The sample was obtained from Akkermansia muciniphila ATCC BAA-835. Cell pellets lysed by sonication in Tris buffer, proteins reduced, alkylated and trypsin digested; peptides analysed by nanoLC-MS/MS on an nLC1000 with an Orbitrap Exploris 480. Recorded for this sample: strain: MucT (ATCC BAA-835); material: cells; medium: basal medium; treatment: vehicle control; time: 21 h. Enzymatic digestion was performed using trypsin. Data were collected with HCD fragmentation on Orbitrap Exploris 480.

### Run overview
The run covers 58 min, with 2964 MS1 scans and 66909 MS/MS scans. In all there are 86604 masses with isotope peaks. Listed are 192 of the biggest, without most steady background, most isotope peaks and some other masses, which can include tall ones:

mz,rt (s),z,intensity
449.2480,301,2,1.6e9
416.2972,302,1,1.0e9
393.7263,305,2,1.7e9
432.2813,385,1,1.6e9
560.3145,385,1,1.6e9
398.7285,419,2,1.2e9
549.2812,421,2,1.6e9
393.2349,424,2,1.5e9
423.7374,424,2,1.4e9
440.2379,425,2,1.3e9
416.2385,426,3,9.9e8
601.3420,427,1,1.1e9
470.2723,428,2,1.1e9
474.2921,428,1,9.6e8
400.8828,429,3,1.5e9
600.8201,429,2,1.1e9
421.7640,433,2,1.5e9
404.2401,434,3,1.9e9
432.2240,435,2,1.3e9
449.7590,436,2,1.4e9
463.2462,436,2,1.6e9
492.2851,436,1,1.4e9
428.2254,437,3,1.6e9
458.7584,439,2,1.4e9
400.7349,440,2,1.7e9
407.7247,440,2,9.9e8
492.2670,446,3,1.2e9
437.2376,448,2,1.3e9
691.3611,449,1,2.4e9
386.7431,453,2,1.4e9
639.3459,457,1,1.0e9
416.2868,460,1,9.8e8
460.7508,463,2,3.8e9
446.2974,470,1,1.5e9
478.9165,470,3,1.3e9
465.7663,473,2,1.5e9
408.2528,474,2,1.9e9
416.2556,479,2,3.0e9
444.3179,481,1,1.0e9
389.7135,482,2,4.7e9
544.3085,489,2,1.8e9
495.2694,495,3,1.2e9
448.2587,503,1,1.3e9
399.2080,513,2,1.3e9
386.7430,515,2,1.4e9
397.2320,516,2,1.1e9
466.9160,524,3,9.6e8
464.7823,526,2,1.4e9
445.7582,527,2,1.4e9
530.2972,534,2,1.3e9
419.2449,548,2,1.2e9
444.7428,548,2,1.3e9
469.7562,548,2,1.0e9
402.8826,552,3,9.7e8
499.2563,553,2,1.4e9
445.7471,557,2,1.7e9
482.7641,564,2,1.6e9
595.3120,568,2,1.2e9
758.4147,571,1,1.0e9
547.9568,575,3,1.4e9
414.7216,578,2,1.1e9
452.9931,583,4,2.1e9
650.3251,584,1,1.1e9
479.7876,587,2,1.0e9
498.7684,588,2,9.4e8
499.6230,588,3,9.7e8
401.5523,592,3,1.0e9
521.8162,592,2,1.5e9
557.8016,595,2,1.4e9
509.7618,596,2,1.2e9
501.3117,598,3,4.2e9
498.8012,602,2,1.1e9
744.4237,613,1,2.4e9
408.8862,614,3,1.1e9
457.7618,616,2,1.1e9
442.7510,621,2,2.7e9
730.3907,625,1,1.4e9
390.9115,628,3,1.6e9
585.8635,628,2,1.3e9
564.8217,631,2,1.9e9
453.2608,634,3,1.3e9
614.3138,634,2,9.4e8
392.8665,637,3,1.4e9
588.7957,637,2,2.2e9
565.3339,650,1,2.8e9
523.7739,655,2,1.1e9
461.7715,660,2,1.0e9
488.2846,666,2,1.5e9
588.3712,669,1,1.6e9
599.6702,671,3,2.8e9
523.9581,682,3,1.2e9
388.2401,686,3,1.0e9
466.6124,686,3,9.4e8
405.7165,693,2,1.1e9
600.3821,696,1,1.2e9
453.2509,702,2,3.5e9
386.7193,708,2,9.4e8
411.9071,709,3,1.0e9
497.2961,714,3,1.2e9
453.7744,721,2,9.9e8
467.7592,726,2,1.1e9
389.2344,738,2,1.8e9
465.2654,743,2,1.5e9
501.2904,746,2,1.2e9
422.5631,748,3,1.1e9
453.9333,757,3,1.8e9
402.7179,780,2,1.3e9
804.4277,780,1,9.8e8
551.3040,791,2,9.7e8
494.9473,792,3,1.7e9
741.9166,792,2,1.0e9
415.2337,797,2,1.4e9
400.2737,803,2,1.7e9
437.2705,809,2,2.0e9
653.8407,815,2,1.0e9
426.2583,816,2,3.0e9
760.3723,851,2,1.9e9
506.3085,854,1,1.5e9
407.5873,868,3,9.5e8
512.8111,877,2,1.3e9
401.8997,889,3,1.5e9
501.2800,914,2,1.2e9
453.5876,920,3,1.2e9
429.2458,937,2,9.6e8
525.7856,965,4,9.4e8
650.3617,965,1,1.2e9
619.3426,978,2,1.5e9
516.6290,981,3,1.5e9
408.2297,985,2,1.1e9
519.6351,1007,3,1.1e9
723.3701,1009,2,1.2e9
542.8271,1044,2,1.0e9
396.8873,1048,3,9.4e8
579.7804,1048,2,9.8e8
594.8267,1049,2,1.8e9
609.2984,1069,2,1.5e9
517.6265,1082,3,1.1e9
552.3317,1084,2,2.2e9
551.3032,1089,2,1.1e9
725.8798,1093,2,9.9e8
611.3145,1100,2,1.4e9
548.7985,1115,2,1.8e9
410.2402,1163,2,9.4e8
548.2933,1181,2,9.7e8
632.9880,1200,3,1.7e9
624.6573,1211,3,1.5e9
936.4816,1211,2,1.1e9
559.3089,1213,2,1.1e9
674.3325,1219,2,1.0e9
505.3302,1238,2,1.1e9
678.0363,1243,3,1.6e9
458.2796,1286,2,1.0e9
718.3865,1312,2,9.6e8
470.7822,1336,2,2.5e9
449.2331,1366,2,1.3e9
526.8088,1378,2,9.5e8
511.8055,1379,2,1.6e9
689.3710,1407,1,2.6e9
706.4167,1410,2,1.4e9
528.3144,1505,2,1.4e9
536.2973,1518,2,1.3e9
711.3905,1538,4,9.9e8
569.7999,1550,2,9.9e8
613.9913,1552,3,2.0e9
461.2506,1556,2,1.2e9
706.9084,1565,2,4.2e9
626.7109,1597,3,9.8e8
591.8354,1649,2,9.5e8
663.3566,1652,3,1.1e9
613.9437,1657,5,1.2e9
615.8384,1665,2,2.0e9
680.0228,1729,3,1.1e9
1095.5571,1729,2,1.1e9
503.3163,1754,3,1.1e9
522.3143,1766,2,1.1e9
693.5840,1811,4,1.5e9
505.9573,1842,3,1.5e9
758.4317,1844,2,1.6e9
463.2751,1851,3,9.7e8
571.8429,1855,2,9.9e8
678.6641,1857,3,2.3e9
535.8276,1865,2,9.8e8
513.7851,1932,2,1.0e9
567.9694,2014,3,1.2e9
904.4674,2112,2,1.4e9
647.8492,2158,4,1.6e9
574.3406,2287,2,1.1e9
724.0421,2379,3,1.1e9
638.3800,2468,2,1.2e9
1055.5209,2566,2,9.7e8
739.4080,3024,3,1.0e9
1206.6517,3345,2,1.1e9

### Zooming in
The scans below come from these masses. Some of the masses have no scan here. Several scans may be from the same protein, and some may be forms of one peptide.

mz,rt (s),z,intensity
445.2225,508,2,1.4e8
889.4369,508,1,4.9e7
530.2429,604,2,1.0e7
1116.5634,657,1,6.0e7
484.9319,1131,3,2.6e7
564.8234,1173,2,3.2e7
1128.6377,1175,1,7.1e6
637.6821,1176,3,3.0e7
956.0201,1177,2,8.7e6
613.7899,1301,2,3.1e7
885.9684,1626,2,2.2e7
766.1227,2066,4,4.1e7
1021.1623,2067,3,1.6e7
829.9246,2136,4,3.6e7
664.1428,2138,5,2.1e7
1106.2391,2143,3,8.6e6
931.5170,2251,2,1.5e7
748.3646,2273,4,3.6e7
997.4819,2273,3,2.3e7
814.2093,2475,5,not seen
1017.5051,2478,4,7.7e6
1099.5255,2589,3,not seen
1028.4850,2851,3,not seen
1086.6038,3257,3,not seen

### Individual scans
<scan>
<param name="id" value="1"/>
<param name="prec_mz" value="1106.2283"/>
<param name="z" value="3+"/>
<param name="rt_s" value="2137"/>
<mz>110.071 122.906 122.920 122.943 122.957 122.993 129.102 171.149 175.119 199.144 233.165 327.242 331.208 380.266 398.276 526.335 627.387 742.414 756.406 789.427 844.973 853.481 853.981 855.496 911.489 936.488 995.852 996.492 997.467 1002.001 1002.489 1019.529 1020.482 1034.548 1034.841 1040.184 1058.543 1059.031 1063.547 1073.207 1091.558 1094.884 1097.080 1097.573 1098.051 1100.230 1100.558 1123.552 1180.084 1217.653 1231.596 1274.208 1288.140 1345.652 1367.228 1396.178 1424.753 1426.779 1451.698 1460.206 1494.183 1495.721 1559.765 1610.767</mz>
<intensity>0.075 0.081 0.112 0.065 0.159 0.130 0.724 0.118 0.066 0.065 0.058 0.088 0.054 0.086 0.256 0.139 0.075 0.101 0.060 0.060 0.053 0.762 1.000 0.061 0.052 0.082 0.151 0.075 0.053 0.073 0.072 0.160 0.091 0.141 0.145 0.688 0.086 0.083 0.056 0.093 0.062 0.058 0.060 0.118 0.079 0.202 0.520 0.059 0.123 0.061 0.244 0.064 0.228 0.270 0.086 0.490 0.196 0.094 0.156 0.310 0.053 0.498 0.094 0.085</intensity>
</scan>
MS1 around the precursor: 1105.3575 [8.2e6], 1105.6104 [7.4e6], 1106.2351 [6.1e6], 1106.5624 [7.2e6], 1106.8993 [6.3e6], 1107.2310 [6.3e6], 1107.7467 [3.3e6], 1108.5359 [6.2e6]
Ions assigned: 175.12 y1; 331.21 y3; 936.49 y17^2; 1002.00 y18^2; 1058.54 y19^2; 1180.08 y21^2; 1231.60 y22^2; 1288.14 y23^2; 1345.65 y24^2; 1396.18 y25^2; 1460.21 y26^2; 1495.72 y27^2; 1559.77 y28^2; 1040.18 y28^3; 1073.21 y29^3; 199.14 b2; 327.24 b3; 398.28 b4; 526.34 b5; 627.39 b6; 742.41 b7; 855.50 b8; 1451.70 y26-NH3^2; 380.27 b4-H2O; 171.15 a2; 1100.23 precursor-H2O^3; 1100.56 precursor-NH3^3
Peptide: VVKAQTDLCNELMAQALKAQEEGRTEEVGR
Probability correct: 90%
Source protein: Protein translocase subunit SecA (secA, B2UPV6)

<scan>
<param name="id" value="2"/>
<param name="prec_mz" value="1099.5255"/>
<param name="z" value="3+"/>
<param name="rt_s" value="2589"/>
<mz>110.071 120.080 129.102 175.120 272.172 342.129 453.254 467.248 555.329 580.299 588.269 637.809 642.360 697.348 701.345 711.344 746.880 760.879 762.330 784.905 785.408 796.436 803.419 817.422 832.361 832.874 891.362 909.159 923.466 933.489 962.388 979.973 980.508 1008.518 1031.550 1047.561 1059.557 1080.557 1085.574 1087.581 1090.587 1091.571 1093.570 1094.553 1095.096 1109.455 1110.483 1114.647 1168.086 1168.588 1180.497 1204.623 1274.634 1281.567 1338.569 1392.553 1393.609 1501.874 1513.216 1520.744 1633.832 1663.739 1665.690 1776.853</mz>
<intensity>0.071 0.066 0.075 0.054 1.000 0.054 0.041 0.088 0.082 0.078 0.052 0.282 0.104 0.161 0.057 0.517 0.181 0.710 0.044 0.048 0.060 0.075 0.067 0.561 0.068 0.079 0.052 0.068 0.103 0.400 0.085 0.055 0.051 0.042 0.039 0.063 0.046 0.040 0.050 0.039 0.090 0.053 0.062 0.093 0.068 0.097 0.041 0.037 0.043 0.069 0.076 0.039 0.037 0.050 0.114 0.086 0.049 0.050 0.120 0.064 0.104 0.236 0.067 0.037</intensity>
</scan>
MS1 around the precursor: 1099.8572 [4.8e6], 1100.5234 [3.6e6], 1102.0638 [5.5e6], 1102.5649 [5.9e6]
Ions assigned: 175.12 y1; 272.17 y2; 891.36 y7; 962.39 y8; 1109.46 y9; 1180.50 y10; 1338.57 y12; 1663.74 y15; 832.36 y15^2; 555.33 b5; 642.36 b6; 796.44 b8; 933.49 b9; 467.25 b9^2; 580.30 b11^2; 1274.63 b12; 637.81 b12^2; 711.34 b13^2; 1520.74 b14; 760.88 b14^2; 1633.83 b15; 817.42 b15^2; 923.47 b17^2; 1008.52 b19^2; 1094.55 b21^2; 1168.09 b22^2; 1513.22 b28^2; 342.13 int(PED); 588.27 int(PEDFV); 110.07 Imm-H; 120.08 Imm-F; 1168.59 b22^2 isotope
Peptide: GREVISPGHPEDFVLPDLGTAFAEMDEDPR
Probability correct: 99%
Source protein: Protein translocase subunit SecA (secA, B2UPV6)

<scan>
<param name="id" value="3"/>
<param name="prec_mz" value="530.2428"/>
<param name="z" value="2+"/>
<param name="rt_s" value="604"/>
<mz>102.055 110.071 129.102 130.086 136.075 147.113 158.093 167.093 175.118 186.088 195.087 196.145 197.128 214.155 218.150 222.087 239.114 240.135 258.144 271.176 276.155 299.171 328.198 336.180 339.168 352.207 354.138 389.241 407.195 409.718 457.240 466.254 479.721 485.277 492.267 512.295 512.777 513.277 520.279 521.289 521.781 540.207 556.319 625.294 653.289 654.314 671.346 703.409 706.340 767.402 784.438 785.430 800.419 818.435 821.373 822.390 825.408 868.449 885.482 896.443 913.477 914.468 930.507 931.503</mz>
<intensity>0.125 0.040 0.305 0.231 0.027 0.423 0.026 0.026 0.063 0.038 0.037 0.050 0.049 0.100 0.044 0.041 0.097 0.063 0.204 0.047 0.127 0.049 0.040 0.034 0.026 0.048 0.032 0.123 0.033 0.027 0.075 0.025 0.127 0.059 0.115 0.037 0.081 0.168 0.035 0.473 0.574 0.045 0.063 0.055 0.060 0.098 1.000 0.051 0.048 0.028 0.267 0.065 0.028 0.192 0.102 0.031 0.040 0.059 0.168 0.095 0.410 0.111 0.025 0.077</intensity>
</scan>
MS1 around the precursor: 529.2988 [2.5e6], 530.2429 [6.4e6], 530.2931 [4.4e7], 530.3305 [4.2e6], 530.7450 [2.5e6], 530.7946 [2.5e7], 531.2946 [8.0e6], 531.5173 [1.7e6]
Ions assigned: 147.11 y1; 276.16 y2; 407.20 y3; 520.28 y4; 706.34 y6; 821.37 y7; 479.72 y8^2; 239.11 b2; 354.14 b3; 540.21 b5; 653.29 b6; 129.10 y1-H2O; 130.09 y1-NH3; 258.14 y2-H2O; 625.29 a6; 102.06 Imm-E; 110.07 Imm-H
Peptide: THDADLMEK
Probability correct: 99%
Source protein: Protein translocase subunit SecA (secA, B2UPV6)

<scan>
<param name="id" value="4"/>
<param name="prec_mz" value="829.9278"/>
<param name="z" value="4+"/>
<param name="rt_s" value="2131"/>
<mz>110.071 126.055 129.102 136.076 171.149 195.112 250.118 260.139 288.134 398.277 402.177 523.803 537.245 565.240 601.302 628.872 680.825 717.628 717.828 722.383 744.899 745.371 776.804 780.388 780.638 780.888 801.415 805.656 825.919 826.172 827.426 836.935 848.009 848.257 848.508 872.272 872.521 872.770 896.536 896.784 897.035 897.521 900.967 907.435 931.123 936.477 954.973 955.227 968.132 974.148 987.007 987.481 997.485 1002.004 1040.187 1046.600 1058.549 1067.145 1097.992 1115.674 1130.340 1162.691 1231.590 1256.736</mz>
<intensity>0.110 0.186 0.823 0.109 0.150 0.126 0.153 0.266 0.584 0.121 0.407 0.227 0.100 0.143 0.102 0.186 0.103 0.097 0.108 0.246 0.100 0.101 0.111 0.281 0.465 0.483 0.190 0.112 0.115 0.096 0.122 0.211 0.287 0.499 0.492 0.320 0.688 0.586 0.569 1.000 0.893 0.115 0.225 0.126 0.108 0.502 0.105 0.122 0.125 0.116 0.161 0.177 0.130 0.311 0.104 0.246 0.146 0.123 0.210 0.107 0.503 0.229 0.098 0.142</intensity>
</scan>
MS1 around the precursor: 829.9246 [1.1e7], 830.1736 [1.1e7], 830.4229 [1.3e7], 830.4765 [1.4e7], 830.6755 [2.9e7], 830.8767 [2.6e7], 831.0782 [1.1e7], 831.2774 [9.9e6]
Same neutral mass as scan 1, at another charge and at about the same time. Recurring here: that scan's b4, y17^2, y18^2, y19^2, y22^2 and y28^3.
Ions assigned: 680.83 y12^2; 801.42 y14^2; 836.94 y15^2; 900.97 y16^2; 936.48 y17^2; 1002.00 y18^2; 1058.55 y19^2; 1231.59 y22^2; 931.12 y25^3; 997.49 y27^3; 1040.19 y28^3; 780.39 y28^4; 398.28 b4; 601.30 b11^2; 171.15 a2; 780.64 y28^4 isotope; 780.89 y28^4 2nd isotope
Peptide: VVKAQTDLCNELMAQALKAQEEGRTEEVGR
Probability correct: 90%
Source protein: Protein translocase subunit SecA (secA, B2UPV6)
Looks chimeric with: TWNYPPPPVIIRPQPPPPRPVPPSPIPLPVKPSLYRS (5+), giving 288.13 b2; 402.18 b3; 565.24 b4; 722.38 y6; 1046.60 y9; 1256.74 y11

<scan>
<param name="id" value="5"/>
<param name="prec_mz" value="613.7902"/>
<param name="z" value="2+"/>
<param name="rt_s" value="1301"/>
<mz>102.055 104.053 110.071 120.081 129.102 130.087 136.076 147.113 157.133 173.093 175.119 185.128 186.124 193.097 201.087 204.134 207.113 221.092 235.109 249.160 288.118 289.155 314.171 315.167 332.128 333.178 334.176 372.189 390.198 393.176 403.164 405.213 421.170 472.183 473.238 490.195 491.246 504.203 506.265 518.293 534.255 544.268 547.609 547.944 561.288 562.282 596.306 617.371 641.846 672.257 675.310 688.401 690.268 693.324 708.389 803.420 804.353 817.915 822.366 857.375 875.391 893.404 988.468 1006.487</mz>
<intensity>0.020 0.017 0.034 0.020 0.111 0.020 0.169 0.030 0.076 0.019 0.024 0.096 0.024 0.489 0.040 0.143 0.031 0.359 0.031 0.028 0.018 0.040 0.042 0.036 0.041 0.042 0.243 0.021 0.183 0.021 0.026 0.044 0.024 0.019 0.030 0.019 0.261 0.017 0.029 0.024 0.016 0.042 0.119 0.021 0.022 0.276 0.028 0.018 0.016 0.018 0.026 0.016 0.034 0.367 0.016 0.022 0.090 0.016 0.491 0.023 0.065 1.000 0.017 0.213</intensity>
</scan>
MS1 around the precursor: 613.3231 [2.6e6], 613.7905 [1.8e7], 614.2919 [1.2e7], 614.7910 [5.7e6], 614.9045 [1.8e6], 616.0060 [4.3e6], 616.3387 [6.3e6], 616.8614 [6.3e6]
Ions assigned: 147.11 y1; 204.13 y2; 333.18 y3; 390.20 y4; 491.25 y5; 562.28 y6; 693.32 y7; 822.37 y8; 893.40 y9; 1006.49 y10; 221.09 b2; 334.18 b3; 405.21 b4; 534.26 b5; 129.10 y1-H2O; 130.09 y1-NH3; 186.12 y2-H2O; 315.17 y3-H2O; 372.19 y4-H2O; 473.24 y5-H2O; 544.27 y6-H2O; 675.31 y7-H2O; 804.35 y8-H2O; 875.39 y9-H2O; 988.47 y10-H2O; 193.10 a2; 157.13 int(IA-CO); 173.09 int(AT); 185.13 int(IA); 201.09 int(AE); 288.12 int(TGE); 314.17 int(IAE); 332.13 int(AEM); 403.16 int(AEMA); 102.06 Imm-E; 104.05 Imm-M; 136.08 Imm-Y
Peptide: GYIAEMATGEGK
Probability correct: 99%
Source protein: Protein translocase subunit SecA (secA, B2UPV6)

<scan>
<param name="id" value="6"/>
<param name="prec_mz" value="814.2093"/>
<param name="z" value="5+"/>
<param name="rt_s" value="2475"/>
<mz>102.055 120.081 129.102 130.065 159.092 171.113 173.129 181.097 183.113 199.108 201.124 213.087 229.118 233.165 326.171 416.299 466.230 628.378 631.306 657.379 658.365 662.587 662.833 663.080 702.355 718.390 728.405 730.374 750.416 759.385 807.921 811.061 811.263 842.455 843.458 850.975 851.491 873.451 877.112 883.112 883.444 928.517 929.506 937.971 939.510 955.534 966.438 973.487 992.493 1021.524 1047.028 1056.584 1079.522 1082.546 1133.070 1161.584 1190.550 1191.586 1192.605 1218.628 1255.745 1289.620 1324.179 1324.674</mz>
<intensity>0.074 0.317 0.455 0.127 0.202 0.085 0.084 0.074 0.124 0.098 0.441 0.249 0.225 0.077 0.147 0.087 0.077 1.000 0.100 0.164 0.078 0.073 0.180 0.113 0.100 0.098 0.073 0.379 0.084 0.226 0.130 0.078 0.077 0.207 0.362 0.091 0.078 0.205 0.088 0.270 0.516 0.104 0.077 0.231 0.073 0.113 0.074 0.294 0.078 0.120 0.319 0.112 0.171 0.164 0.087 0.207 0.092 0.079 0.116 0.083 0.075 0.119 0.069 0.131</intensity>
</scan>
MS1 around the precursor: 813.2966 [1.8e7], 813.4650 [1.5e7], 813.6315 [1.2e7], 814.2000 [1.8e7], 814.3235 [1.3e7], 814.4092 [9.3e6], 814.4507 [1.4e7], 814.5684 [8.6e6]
Ions assigned: 416.30 y3; 1255.75 y10; 628.38 y10^2; 750.42 y12^2; 807.92 y13^2; 937.97 y15^2; 973.49 y16^2; 1047.03 y17^2; 1082.55 y18^2; 1133.07 y19^2; 1324.18 y23^2; 883.11 y23^3; 229.12 b2; 759.39 b14^2; 873.45 b16^2; 1161.58 b22^2; 702.36 b7-H2O; 1190.55 b11-H2O; 1289.62 b12-H2O; 102.06 a1; 201.12 a2; 171.11 int(LG); 213.09 int(PD); 326.17 int(LPD); 120.08 Imm-F; 883.44 y23^3 isotope; 1324.67 y23^2 isotope
Peptide: EVISPGHPEDFVLPDLGTAFAEMDEDPRLTEKDKLR
Probability correct: 90%
Source protein: Protein translocase subunit SecA (secA, B2UPV6)

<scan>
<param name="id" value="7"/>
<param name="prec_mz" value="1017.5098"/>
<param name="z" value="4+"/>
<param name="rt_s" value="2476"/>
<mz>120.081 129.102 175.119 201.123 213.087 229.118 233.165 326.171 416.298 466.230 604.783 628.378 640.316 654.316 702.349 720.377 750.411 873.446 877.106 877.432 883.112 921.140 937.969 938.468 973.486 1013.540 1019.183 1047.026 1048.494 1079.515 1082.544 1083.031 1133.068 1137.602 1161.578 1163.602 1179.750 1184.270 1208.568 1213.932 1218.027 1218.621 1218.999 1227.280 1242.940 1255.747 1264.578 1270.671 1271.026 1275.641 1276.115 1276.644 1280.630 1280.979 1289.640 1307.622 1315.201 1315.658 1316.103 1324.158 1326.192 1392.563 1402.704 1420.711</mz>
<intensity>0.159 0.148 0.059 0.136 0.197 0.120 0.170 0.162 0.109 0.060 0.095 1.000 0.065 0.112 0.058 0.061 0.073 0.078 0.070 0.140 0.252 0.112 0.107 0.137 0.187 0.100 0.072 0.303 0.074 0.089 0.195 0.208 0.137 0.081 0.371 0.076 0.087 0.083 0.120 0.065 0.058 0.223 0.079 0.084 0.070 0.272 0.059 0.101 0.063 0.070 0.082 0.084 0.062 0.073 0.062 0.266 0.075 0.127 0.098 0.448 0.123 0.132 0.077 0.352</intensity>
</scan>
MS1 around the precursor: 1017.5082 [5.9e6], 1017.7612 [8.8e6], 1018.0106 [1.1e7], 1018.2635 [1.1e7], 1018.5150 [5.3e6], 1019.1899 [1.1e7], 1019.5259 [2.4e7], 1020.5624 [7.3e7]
Same neutral mass as scan 6, in a different charge state and at about the same time. Shared peaks include that scan's y12^2, y15^2, y16^2, y17^2, y18^2, y19^2, y23^2 and y23^3.
Ions assigned: 175.12 y1; 416.30 y3; 1255.75 y10; 628.38 y10^2; 750.41 y12^2; 937.97 y15^2; 973.49 y16^2; 1047.03 y17^2; 1082.54 y18^2; 1133.07 y19^2; 1275.64 y22^2; 1324.16 y23^2; 883.11 y23^3; 229.12 b2; 720.38 b7; 1208.57 b11; 604.78 b11^2; 1307.62 b12; 654.32 b12^2; 1420.71 b13; 873.45 b16^2; 1161.58 b22^2; 1315.66 y23-NH3^2; 702.35 b7-H2O; 1402.70 b13-H2O; 201.12 a2; 213.09 int(PD); 326.17 int(LPD); 120.08 Imm-F; 938.47 y15^2 isotope
Peptide: EVISPGHPEDFVLPDLGTAFAEMDEDPRLTEKDKLR
Probability correct: 90%
Source protein: Protein translocase subunit SecA (secA, B2UPV6)

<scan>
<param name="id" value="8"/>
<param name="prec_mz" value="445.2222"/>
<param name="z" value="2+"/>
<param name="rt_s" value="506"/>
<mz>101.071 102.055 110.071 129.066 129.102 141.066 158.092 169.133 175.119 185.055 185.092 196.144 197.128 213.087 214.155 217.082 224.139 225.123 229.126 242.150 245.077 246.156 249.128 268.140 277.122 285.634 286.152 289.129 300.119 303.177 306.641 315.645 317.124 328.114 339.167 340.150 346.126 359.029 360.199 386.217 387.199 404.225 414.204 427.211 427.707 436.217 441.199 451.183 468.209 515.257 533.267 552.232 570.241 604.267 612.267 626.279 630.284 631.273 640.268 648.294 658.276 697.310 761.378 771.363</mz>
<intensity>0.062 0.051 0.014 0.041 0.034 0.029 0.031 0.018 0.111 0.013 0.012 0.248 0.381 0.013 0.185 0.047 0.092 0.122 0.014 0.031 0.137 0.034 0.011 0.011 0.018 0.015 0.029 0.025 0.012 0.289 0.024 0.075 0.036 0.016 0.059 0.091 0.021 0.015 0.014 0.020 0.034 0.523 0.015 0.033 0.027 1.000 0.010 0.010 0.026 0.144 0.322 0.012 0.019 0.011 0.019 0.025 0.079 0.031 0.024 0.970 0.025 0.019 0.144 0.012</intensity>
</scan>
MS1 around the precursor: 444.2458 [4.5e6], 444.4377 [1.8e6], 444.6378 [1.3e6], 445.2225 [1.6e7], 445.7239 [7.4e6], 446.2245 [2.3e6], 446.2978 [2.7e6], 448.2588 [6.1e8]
Ions assigned: 175.12 y1; 246.16 y2; 303.18 y3; 404.23 y4; 533.27 y5; 648.29 y6; 761.38 y7; 242.15 b2; 158.09 y1-NH3; 229.13 y2-NH3; 286.15 y3-NH3; 386.22 y4-H2O; 387.20 y4-NH3; 515.26 y5-H2O; 630.28 y6-H2O; 631.27 y6-NH3; 315.65 y6-H2O^2; 224.14 b2-H2O; 225.12 b2-NH3; 339.17 b3-H2O; 340.15 b3-NH3; 468.21 b4-H2O; 570.24 b5-NH3; 626.28 b6-H2O; 697.31 b7-H2O; 101.07 a1; 214.16 a2; 436.22 precursor-H2O^2; 129.07 int(GA); 217.08 int(DE-CO); 245.08 int(DE); 328.11 int(DET-H2O); 346.13 int(DET); 102.06 Imm-E
Peptide: QLDETGAR
Probability correct: 99%
Source protein: Protein translocase subunit SecA (secA, B2UPV6)

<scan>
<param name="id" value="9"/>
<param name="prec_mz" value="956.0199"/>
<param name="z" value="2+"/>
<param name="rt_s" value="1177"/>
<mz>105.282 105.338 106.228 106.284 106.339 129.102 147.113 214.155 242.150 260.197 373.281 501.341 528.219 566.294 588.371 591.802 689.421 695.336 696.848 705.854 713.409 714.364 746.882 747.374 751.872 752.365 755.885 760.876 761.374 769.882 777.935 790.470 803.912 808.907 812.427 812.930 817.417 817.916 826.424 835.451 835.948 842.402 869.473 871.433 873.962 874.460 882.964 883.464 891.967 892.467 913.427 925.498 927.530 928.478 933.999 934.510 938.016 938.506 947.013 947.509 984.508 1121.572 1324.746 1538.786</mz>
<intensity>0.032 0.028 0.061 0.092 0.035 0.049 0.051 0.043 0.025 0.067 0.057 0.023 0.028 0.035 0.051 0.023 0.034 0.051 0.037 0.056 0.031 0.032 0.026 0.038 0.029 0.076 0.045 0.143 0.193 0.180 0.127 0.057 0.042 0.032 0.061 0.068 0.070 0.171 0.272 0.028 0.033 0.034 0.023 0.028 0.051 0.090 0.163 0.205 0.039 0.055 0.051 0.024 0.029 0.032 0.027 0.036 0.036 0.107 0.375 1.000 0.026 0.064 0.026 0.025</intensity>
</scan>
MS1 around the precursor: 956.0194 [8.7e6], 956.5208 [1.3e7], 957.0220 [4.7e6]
Ions assigned: 147.11 y1; 260.20 y2; 373.28 y3; 501.34 y4; 588.37 y5; 689.42 y6; 790.47 y7; 927.53 y8; 713.41 y13^2; 777.94 y14^2; 835.45 y15^2; 242.15 b2; 871.43 b8; 984.51 b9; 1121.57 b10; 705.85 b13^2; 769.88 b14^2; 826.42 b15^2; 882.96 b16^2; 129.10 y1-H2O; 883.46 y16-NH3^2; 696.85 b13-H2O^2; 760.88 b14-H2O^2; 761.37 b14-NH3^2; 817.42 b15-H2O^2; 817.92 b15-NH3^2; 873.96 b16-H2O^2; 874.46 b16-NH3^2; 214.16 a2; 947.01 precursor-H2O^2; 947.51 precursor-NH3^2; 835.95 y15^2 isotope
Peptide: QLDETGARLHTTSQLLK
Probability correct: 99%
Source protein: Protein translocase subunit SecA (secA, B2UPV6)

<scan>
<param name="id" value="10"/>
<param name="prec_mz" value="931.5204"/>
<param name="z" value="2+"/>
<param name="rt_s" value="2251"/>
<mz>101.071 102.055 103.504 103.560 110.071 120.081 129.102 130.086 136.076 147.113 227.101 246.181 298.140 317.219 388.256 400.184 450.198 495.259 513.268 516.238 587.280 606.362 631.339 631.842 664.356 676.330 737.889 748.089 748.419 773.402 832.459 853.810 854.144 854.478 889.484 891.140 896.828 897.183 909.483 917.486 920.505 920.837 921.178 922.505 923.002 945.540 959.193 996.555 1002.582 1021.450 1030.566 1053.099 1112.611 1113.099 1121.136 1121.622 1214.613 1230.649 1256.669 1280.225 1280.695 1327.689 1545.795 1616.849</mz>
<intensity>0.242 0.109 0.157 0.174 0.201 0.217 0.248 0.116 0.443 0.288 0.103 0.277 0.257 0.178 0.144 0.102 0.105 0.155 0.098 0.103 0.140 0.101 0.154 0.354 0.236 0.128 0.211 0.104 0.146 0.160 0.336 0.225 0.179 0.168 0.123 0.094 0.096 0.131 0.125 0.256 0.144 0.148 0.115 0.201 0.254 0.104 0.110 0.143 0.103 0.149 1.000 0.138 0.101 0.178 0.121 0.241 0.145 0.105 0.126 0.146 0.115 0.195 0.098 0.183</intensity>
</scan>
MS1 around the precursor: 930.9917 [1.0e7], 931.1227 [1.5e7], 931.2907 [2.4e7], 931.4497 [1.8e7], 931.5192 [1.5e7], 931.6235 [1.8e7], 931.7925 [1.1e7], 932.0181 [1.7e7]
Ions assigned: 147.11 y1; 246.18 y2; 317.22 y3; 388.26 y4; 606.36 y6; 832.46 y8; 945.54 y9; 917.49 b7; 1030.57 b8; 1256.67 b10; 1327.69 b11; 664.36 b11^2; 737.89 b12^2; 1545.80 b13; 773.40 b13^2; 1616.85 b14; 129.10 y1-H2O; 130.09 y1-NH3; 102.06 a1; 889.48 a7; 922.51 precursor-H2O^2; 923.00 precursor-NH3^2; 227.10 int(PE); 298.14 int(PEA); 587.28 int(PEAFAA); 101.07 Imm-Q; 120.08 Imm-F; 136.08 Imm-Y
Peptide: ERYLNQILPEAFAAVK
Probability correct: 90%
Source protein: Protein translocase subunit SecA (secA, B2UPV6)

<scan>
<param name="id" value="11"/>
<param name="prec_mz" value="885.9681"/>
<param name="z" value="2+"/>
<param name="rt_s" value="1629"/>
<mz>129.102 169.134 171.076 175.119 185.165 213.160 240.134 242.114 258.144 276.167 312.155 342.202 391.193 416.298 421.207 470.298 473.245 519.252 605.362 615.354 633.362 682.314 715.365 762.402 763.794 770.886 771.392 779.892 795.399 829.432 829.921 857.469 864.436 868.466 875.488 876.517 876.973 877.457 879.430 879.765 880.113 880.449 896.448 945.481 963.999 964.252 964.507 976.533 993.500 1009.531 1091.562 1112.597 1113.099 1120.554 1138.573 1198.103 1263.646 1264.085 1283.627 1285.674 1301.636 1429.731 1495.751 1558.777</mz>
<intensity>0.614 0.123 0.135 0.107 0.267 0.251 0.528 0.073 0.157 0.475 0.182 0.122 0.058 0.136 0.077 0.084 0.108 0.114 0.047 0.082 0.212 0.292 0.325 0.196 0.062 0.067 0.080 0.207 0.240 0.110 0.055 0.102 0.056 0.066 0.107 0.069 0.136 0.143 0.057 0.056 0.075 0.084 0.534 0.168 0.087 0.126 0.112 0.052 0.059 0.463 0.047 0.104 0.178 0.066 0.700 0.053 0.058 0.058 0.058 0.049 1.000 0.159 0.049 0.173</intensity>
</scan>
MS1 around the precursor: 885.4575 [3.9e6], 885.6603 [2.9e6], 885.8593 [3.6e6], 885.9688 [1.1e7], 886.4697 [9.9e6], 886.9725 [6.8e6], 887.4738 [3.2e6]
Ions assigned: 175.12 y1; 276.17 y2; 391.19 y3; 519.25 y4; 682.31 y5; 795.40 y6; 896.45 y7; 1009.53 y8; 1138.57 y9; 1301.64 y10; 1429.73 y11; 715.37 y11^2; 1558.78 y12; 779.89 y12^2; 829.43 y13^2; 213.16 b2; 342.20 b3; 470.30 b4; 633.36 b5; 762.40 b6; 875.49 b7; 976.53 b8; 1120.55 y9-H2O; 1283.63 y10-H2O; 770.89 y12-H2O^2; 615.35 b5-H2O; 857.47 b7-H2O; 185.17 a2; 605.36 a5; 877.46 precursor-NH3^2; 240.13 int(EK-H2O); 258.14 int(EK); 421.21 int(EKY); 771.39 y12-H2O^2 isotope
Peptide: IVEKYELTLYQDTR
Probability correct: 99%
Source protein: Protein translocase subunit SecA (secA, B2UPV6)

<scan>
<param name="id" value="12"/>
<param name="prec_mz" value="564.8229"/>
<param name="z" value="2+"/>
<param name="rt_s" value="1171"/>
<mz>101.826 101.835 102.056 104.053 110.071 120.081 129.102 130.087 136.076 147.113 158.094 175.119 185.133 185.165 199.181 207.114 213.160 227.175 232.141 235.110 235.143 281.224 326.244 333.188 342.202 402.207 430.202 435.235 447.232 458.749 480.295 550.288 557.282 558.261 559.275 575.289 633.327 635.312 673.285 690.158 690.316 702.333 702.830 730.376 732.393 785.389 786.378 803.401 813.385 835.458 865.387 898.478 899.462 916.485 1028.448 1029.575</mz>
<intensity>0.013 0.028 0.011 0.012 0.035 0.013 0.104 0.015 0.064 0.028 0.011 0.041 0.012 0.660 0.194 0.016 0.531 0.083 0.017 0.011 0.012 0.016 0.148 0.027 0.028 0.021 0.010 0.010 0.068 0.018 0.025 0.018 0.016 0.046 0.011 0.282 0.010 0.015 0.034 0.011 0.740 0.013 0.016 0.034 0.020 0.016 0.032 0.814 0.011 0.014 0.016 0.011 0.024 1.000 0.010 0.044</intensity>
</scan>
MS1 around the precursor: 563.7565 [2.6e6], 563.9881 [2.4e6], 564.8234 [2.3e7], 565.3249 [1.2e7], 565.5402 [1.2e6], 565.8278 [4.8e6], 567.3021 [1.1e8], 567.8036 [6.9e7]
Ions assigned: 175.12 y1; 232.14 y2; 333.19 y3; 447.23 y4; 575.29 y5; 690.32 y6; 803.40 y7; 402.21 y7^2; 916.49 y8; 458.75 y8^2; 1029.58 y9; 213.16 b2; 326.24 b3; 158.09 y1-NH3; 430.20 y4-NH3; 557.28 y5-H2O; 558.26 y5-NH3; 673.29 y6-NH3; 785.39 y7-H2O; 786.38 y7-NH3; 898.48 y8-H2O; 899.46 y8-NH3; 185.17 a2; 199.18 int(II-CO); 227.18 int(II); 342.20 int(IID)
Peptide: VIIIDQNTGR
Probability correct: 99%
Source protein: Protein translocase subunit SecA (secA, B2UPV6)

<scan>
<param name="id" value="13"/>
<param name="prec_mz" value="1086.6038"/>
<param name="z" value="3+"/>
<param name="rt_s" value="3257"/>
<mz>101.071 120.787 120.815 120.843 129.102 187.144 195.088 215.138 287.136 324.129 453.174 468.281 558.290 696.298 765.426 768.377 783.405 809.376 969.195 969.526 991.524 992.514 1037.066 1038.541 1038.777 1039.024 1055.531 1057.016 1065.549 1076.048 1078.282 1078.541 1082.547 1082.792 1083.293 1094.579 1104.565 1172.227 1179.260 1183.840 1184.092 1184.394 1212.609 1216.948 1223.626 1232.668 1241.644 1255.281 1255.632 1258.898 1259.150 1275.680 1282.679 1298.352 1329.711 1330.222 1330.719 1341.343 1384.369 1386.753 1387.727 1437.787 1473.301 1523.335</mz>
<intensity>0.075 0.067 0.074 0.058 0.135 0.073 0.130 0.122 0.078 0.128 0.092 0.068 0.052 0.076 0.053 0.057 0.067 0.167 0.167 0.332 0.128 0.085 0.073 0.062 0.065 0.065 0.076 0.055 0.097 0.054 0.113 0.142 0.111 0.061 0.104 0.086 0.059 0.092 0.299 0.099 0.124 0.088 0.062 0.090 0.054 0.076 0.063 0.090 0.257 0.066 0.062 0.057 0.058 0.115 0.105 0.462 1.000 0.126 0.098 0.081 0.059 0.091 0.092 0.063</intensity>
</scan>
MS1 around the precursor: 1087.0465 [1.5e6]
Ions assigned: 1037.07 y19^2; 1330.22 y24^2; 1386.75 y25^2; 215.14 b2; 992.51 y18-H2O^2; 1223.63 y22-NH3^2; 468.28 b5-H2O; 187.14 a2; 1330.72 y24^2 isotope
Peptide: TLVATLPVYLNALTGMGVHVVTVN[+0.9840]DYLARR
Probability correct: 25%
Not ruled out: TLVATLPVYLN[+0.9840]ALTGMGVHVVTVNDYLARR - 5%; TLVATLPVYLNALTGMGVHVVTVNDYLARR picked at isotope +1 - 5%; something unlisted - 65%
Source protein: Protein translocase subunit SecA (secA, B2UPV6), if the peptide is right

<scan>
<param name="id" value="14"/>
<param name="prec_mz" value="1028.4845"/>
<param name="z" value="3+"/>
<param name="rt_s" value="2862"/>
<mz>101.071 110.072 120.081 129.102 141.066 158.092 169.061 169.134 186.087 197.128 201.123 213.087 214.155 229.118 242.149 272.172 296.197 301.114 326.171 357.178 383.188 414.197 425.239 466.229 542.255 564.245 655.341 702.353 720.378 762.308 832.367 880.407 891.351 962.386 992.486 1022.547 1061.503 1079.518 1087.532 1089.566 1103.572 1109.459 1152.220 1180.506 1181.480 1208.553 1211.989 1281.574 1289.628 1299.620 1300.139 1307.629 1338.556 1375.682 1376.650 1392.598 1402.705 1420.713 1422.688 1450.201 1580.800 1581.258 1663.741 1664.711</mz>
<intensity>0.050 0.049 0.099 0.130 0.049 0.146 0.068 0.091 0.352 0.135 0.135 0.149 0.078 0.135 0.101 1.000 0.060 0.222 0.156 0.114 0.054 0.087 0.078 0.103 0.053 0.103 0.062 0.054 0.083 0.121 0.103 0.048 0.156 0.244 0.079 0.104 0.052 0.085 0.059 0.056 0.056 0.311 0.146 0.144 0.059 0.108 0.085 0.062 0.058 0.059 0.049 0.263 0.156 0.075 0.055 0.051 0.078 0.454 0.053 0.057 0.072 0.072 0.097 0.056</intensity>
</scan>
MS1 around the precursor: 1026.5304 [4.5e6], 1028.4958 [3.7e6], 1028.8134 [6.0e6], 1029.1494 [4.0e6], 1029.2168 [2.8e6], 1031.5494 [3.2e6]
Compared with scan 2, the neutral mass is about 213.12 Da lighter. Shared peaks include that scan's y2, y7, y8, y9, y10, y12, y15 and y15^2. Shifted by that mass: scan 2's b14 to 1307.63 (b12 here), b15 to 1420.71 (b13 here).
Ions assigned: 272.17 y2; 762.31 y6; 891.35 y7; 962.39 y8; 1109.46 y9; 1180.51 y10; 1338.56 y12; 1663.74 y15; 832.37 y15^2; 229.12 b2; 1208.55 b11; 1307.63 b12; 1420.71 b13; 158.09 y1-NH3; 702.35 b7-H2O; 1289.63 b12-H2O; 1402.71 b13-H2O; 201.12 a2; 213.09 int(PD); 326.17 int(LPD); 425.24 int(VLPD); 110.07 Imm-H; 120.08 Imm-F
Peptide: EVISPGHPEDFVLPDLGTAFAEMDEDPR
Probability correct: 90%
Source protein: Protein translocase subunit SecA (secA, B2UPV6)

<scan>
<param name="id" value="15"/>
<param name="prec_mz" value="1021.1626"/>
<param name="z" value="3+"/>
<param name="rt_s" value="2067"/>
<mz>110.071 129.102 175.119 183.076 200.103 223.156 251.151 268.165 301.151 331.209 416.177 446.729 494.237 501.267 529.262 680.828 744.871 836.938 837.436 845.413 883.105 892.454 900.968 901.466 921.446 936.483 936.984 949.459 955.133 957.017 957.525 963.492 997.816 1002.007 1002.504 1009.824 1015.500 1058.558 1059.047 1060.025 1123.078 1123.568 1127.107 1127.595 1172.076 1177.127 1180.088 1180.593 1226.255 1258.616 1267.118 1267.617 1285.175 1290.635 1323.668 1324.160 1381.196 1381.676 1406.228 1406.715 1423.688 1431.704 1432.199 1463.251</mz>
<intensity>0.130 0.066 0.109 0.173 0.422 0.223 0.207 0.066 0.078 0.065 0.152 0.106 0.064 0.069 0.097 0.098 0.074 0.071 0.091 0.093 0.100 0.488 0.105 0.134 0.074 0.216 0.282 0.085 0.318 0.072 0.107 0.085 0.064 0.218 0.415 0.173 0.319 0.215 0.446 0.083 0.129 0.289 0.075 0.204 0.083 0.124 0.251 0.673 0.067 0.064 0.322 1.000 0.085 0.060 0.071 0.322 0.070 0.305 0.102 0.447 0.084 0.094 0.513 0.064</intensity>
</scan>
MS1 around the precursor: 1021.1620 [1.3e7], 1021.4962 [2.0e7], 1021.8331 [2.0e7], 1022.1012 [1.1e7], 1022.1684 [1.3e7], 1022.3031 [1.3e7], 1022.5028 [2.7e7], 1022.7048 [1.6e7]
Against scan 1, this peptide measures about 255.20 Da lighter. The peaks in common include scan 1's y1, y3, y17^2, y18^2, y19^2 and y21^2.
Ions assigned: 175.12 y1; 331.21 y3; 680.83 y12^2; 744.87 y13^2; 836.94 y15^2; 900.97 y16^2; 936.48 y17^2; 1002.01 y18^2; 1058.56 y19^2; 1123.08 y20^2; 1180.09 y21^2; 1267.12 y22^2; 1323.67 y23^2; 1431.70 y25^2; 200.10 b2; 301.15 b3; 416.18 b4; 529.26 b5; 1015.50 b18^2; 892.45 y16-NH3^2; 1258.62 y22-NH3^2; 183.08 b2-NH3; 501.27 a5; 837.44 y15^2 isotope; 901.47 y16^2 isotope; 936.98 y17^2 isotope; 1002.50 y18^2 isotope; 1180.59 y21^2 isotope
Peptide: AQTDLC[+71.0371]NELMAQALKAQEEGRTEEVGR
Probability correct: 90%
Source protein: Protein translocase subunit SecA (secA, B2UPV6)

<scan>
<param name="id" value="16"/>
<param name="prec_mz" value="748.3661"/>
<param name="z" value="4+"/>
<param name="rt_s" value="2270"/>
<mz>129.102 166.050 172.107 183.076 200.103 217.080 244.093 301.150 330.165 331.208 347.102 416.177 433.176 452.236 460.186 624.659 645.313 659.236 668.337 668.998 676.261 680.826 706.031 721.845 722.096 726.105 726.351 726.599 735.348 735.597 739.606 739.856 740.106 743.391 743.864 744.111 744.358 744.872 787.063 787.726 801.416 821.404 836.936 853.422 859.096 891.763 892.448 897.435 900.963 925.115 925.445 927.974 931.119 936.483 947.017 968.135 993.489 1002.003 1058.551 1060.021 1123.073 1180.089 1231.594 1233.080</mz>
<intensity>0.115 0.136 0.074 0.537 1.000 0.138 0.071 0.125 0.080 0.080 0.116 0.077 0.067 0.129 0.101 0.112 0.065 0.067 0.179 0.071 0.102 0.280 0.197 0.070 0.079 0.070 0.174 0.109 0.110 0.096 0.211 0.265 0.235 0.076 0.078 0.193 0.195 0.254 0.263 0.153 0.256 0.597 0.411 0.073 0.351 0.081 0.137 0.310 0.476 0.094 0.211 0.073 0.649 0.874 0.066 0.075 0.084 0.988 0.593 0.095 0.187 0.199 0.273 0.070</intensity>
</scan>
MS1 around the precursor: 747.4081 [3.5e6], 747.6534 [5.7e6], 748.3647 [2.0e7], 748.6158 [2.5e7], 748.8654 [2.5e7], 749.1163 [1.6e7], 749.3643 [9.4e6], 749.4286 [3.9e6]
Against scan 15, the neutral mass is about 71.03 Da lighter. Shared peaks include that scan's y13^2, y15^2, y16^2, y17^2, y18^2, y19^2, y20^2 and y21^2. Shifted by that mass, divided by the ion's charge: scan 15's y22^2 to 1231.59.
Ions assigned: 331.21 y3; 452.24 y8^2; 645.31 y11^2; 680.83 y12^2; 744.87 y13^2; 801.42 y14^2; 836.94 y15^2; 900.96 y16^2; 936.48 y17^2; 624.66 y17^3; 1002.00 y18^2; 668.34 y18^3; 1058.55 y19^2; 706.03 y19^3; 1123.07 y20^2; 1180.09 y21^2; 787.06 y21^3; 1231.59 y22^2; 821.40 y22^3; 859.10 y23^3; 897.44 y24^3; 931.12 y25^3; 200.10 b2; 301.15 b3; 416.18 b4; 892.45 y16-NH3^2; 927.97 y17-NH3^2; 993.49 y18-NH3^2; 183.08 b2-NH3; 172.11 a2; 743.86 precursor-H2O^4; 744.11 precursor-NH3^4; 217.08 int(TD); 244.09 int(NE); 330.17 int(TDL); 347.10 int(CNE); 433.18 int(TDLC); 460.19 int(LCNE); 744.36 precursor-NH3^4 isotope
Peptide: AQTDLCNELMAQALKAQEEGRTEEVGR
Probability correct: 99%
Source protein: Protein translocase subunit SecA (secA, B2UPV6)

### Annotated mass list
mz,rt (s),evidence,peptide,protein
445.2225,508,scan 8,QLDETGAR,secA
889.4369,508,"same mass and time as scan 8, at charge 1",QLDETGAR,secA
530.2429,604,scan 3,THDADLMEK,secA
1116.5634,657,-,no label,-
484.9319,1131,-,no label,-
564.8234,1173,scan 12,VIIIDQNTGR,secA
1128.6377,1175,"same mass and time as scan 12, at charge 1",VIIIDQNTGR,secA
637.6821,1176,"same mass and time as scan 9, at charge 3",QLDETGARLHTTSQLLK,secA
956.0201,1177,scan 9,QLDETGARLHTTSQLLK,secA
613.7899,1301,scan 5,GYIAEMATGEGK,secA
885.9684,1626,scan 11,IVEKYELTLYQDTR,secA
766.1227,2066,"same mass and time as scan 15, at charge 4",AQTDLC[+71.0371]NELMAQALKAQEEGRTEEVGR,secA
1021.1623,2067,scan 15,AQTDLC[+71.0371]NELMAQALKAQEEGRTEEVGR,secA
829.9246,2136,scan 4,VVKAQTDLCNELMAQALKAQEEGRTEEVGR,secA
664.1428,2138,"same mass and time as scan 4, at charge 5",VVKAQTDLCNELMAQALKAQEEGRTEEVGR,secA
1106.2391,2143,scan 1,VVKAQTDLCNELMAQALKAQEEGRTEEVGR,secA
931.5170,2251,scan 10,ERYLNQILPEAFAAVK,secA
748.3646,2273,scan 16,AQTDLCNELMAQALKAQEEGRTEEVGR,secA
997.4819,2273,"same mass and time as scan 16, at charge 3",AQTDLCNELMAQALKAQEEGRTEEVGR,secA
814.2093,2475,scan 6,EVISPGHPEDFVLPDLGTAFAEMDEDPRLTEKDKLR,secA
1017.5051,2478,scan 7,EVISPGHPEDFVLPDLGTAFAEMDEDPRLTEKDKLR,secA
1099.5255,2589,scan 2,GREVISPGHPEDFVLPDLGTAFAEMDEDPR,secA
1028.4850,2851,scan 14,EVISPGHPEDFVLPDLGTAFAEMDEDPR,secA
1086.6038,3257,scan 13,TLVATLPVYLNALTGMGVHVVTVN[+0.9840]DYLARR (only a guess),"secA, if the peptide is right"

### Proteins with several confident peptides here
- Scans 1, 2, 3, 4, 5, 6, 7, 8, 9, 10, 11, 12, 14, 15 and 16: 12 peptides of Protein translocase subunit SecA (secA, B2UPV6). These scans cover residues 126-141, 179-190, 330-359, 386-399, 418-464, 472-488 and 506-515 of its 1117 residues. Scan 13 may belong here too.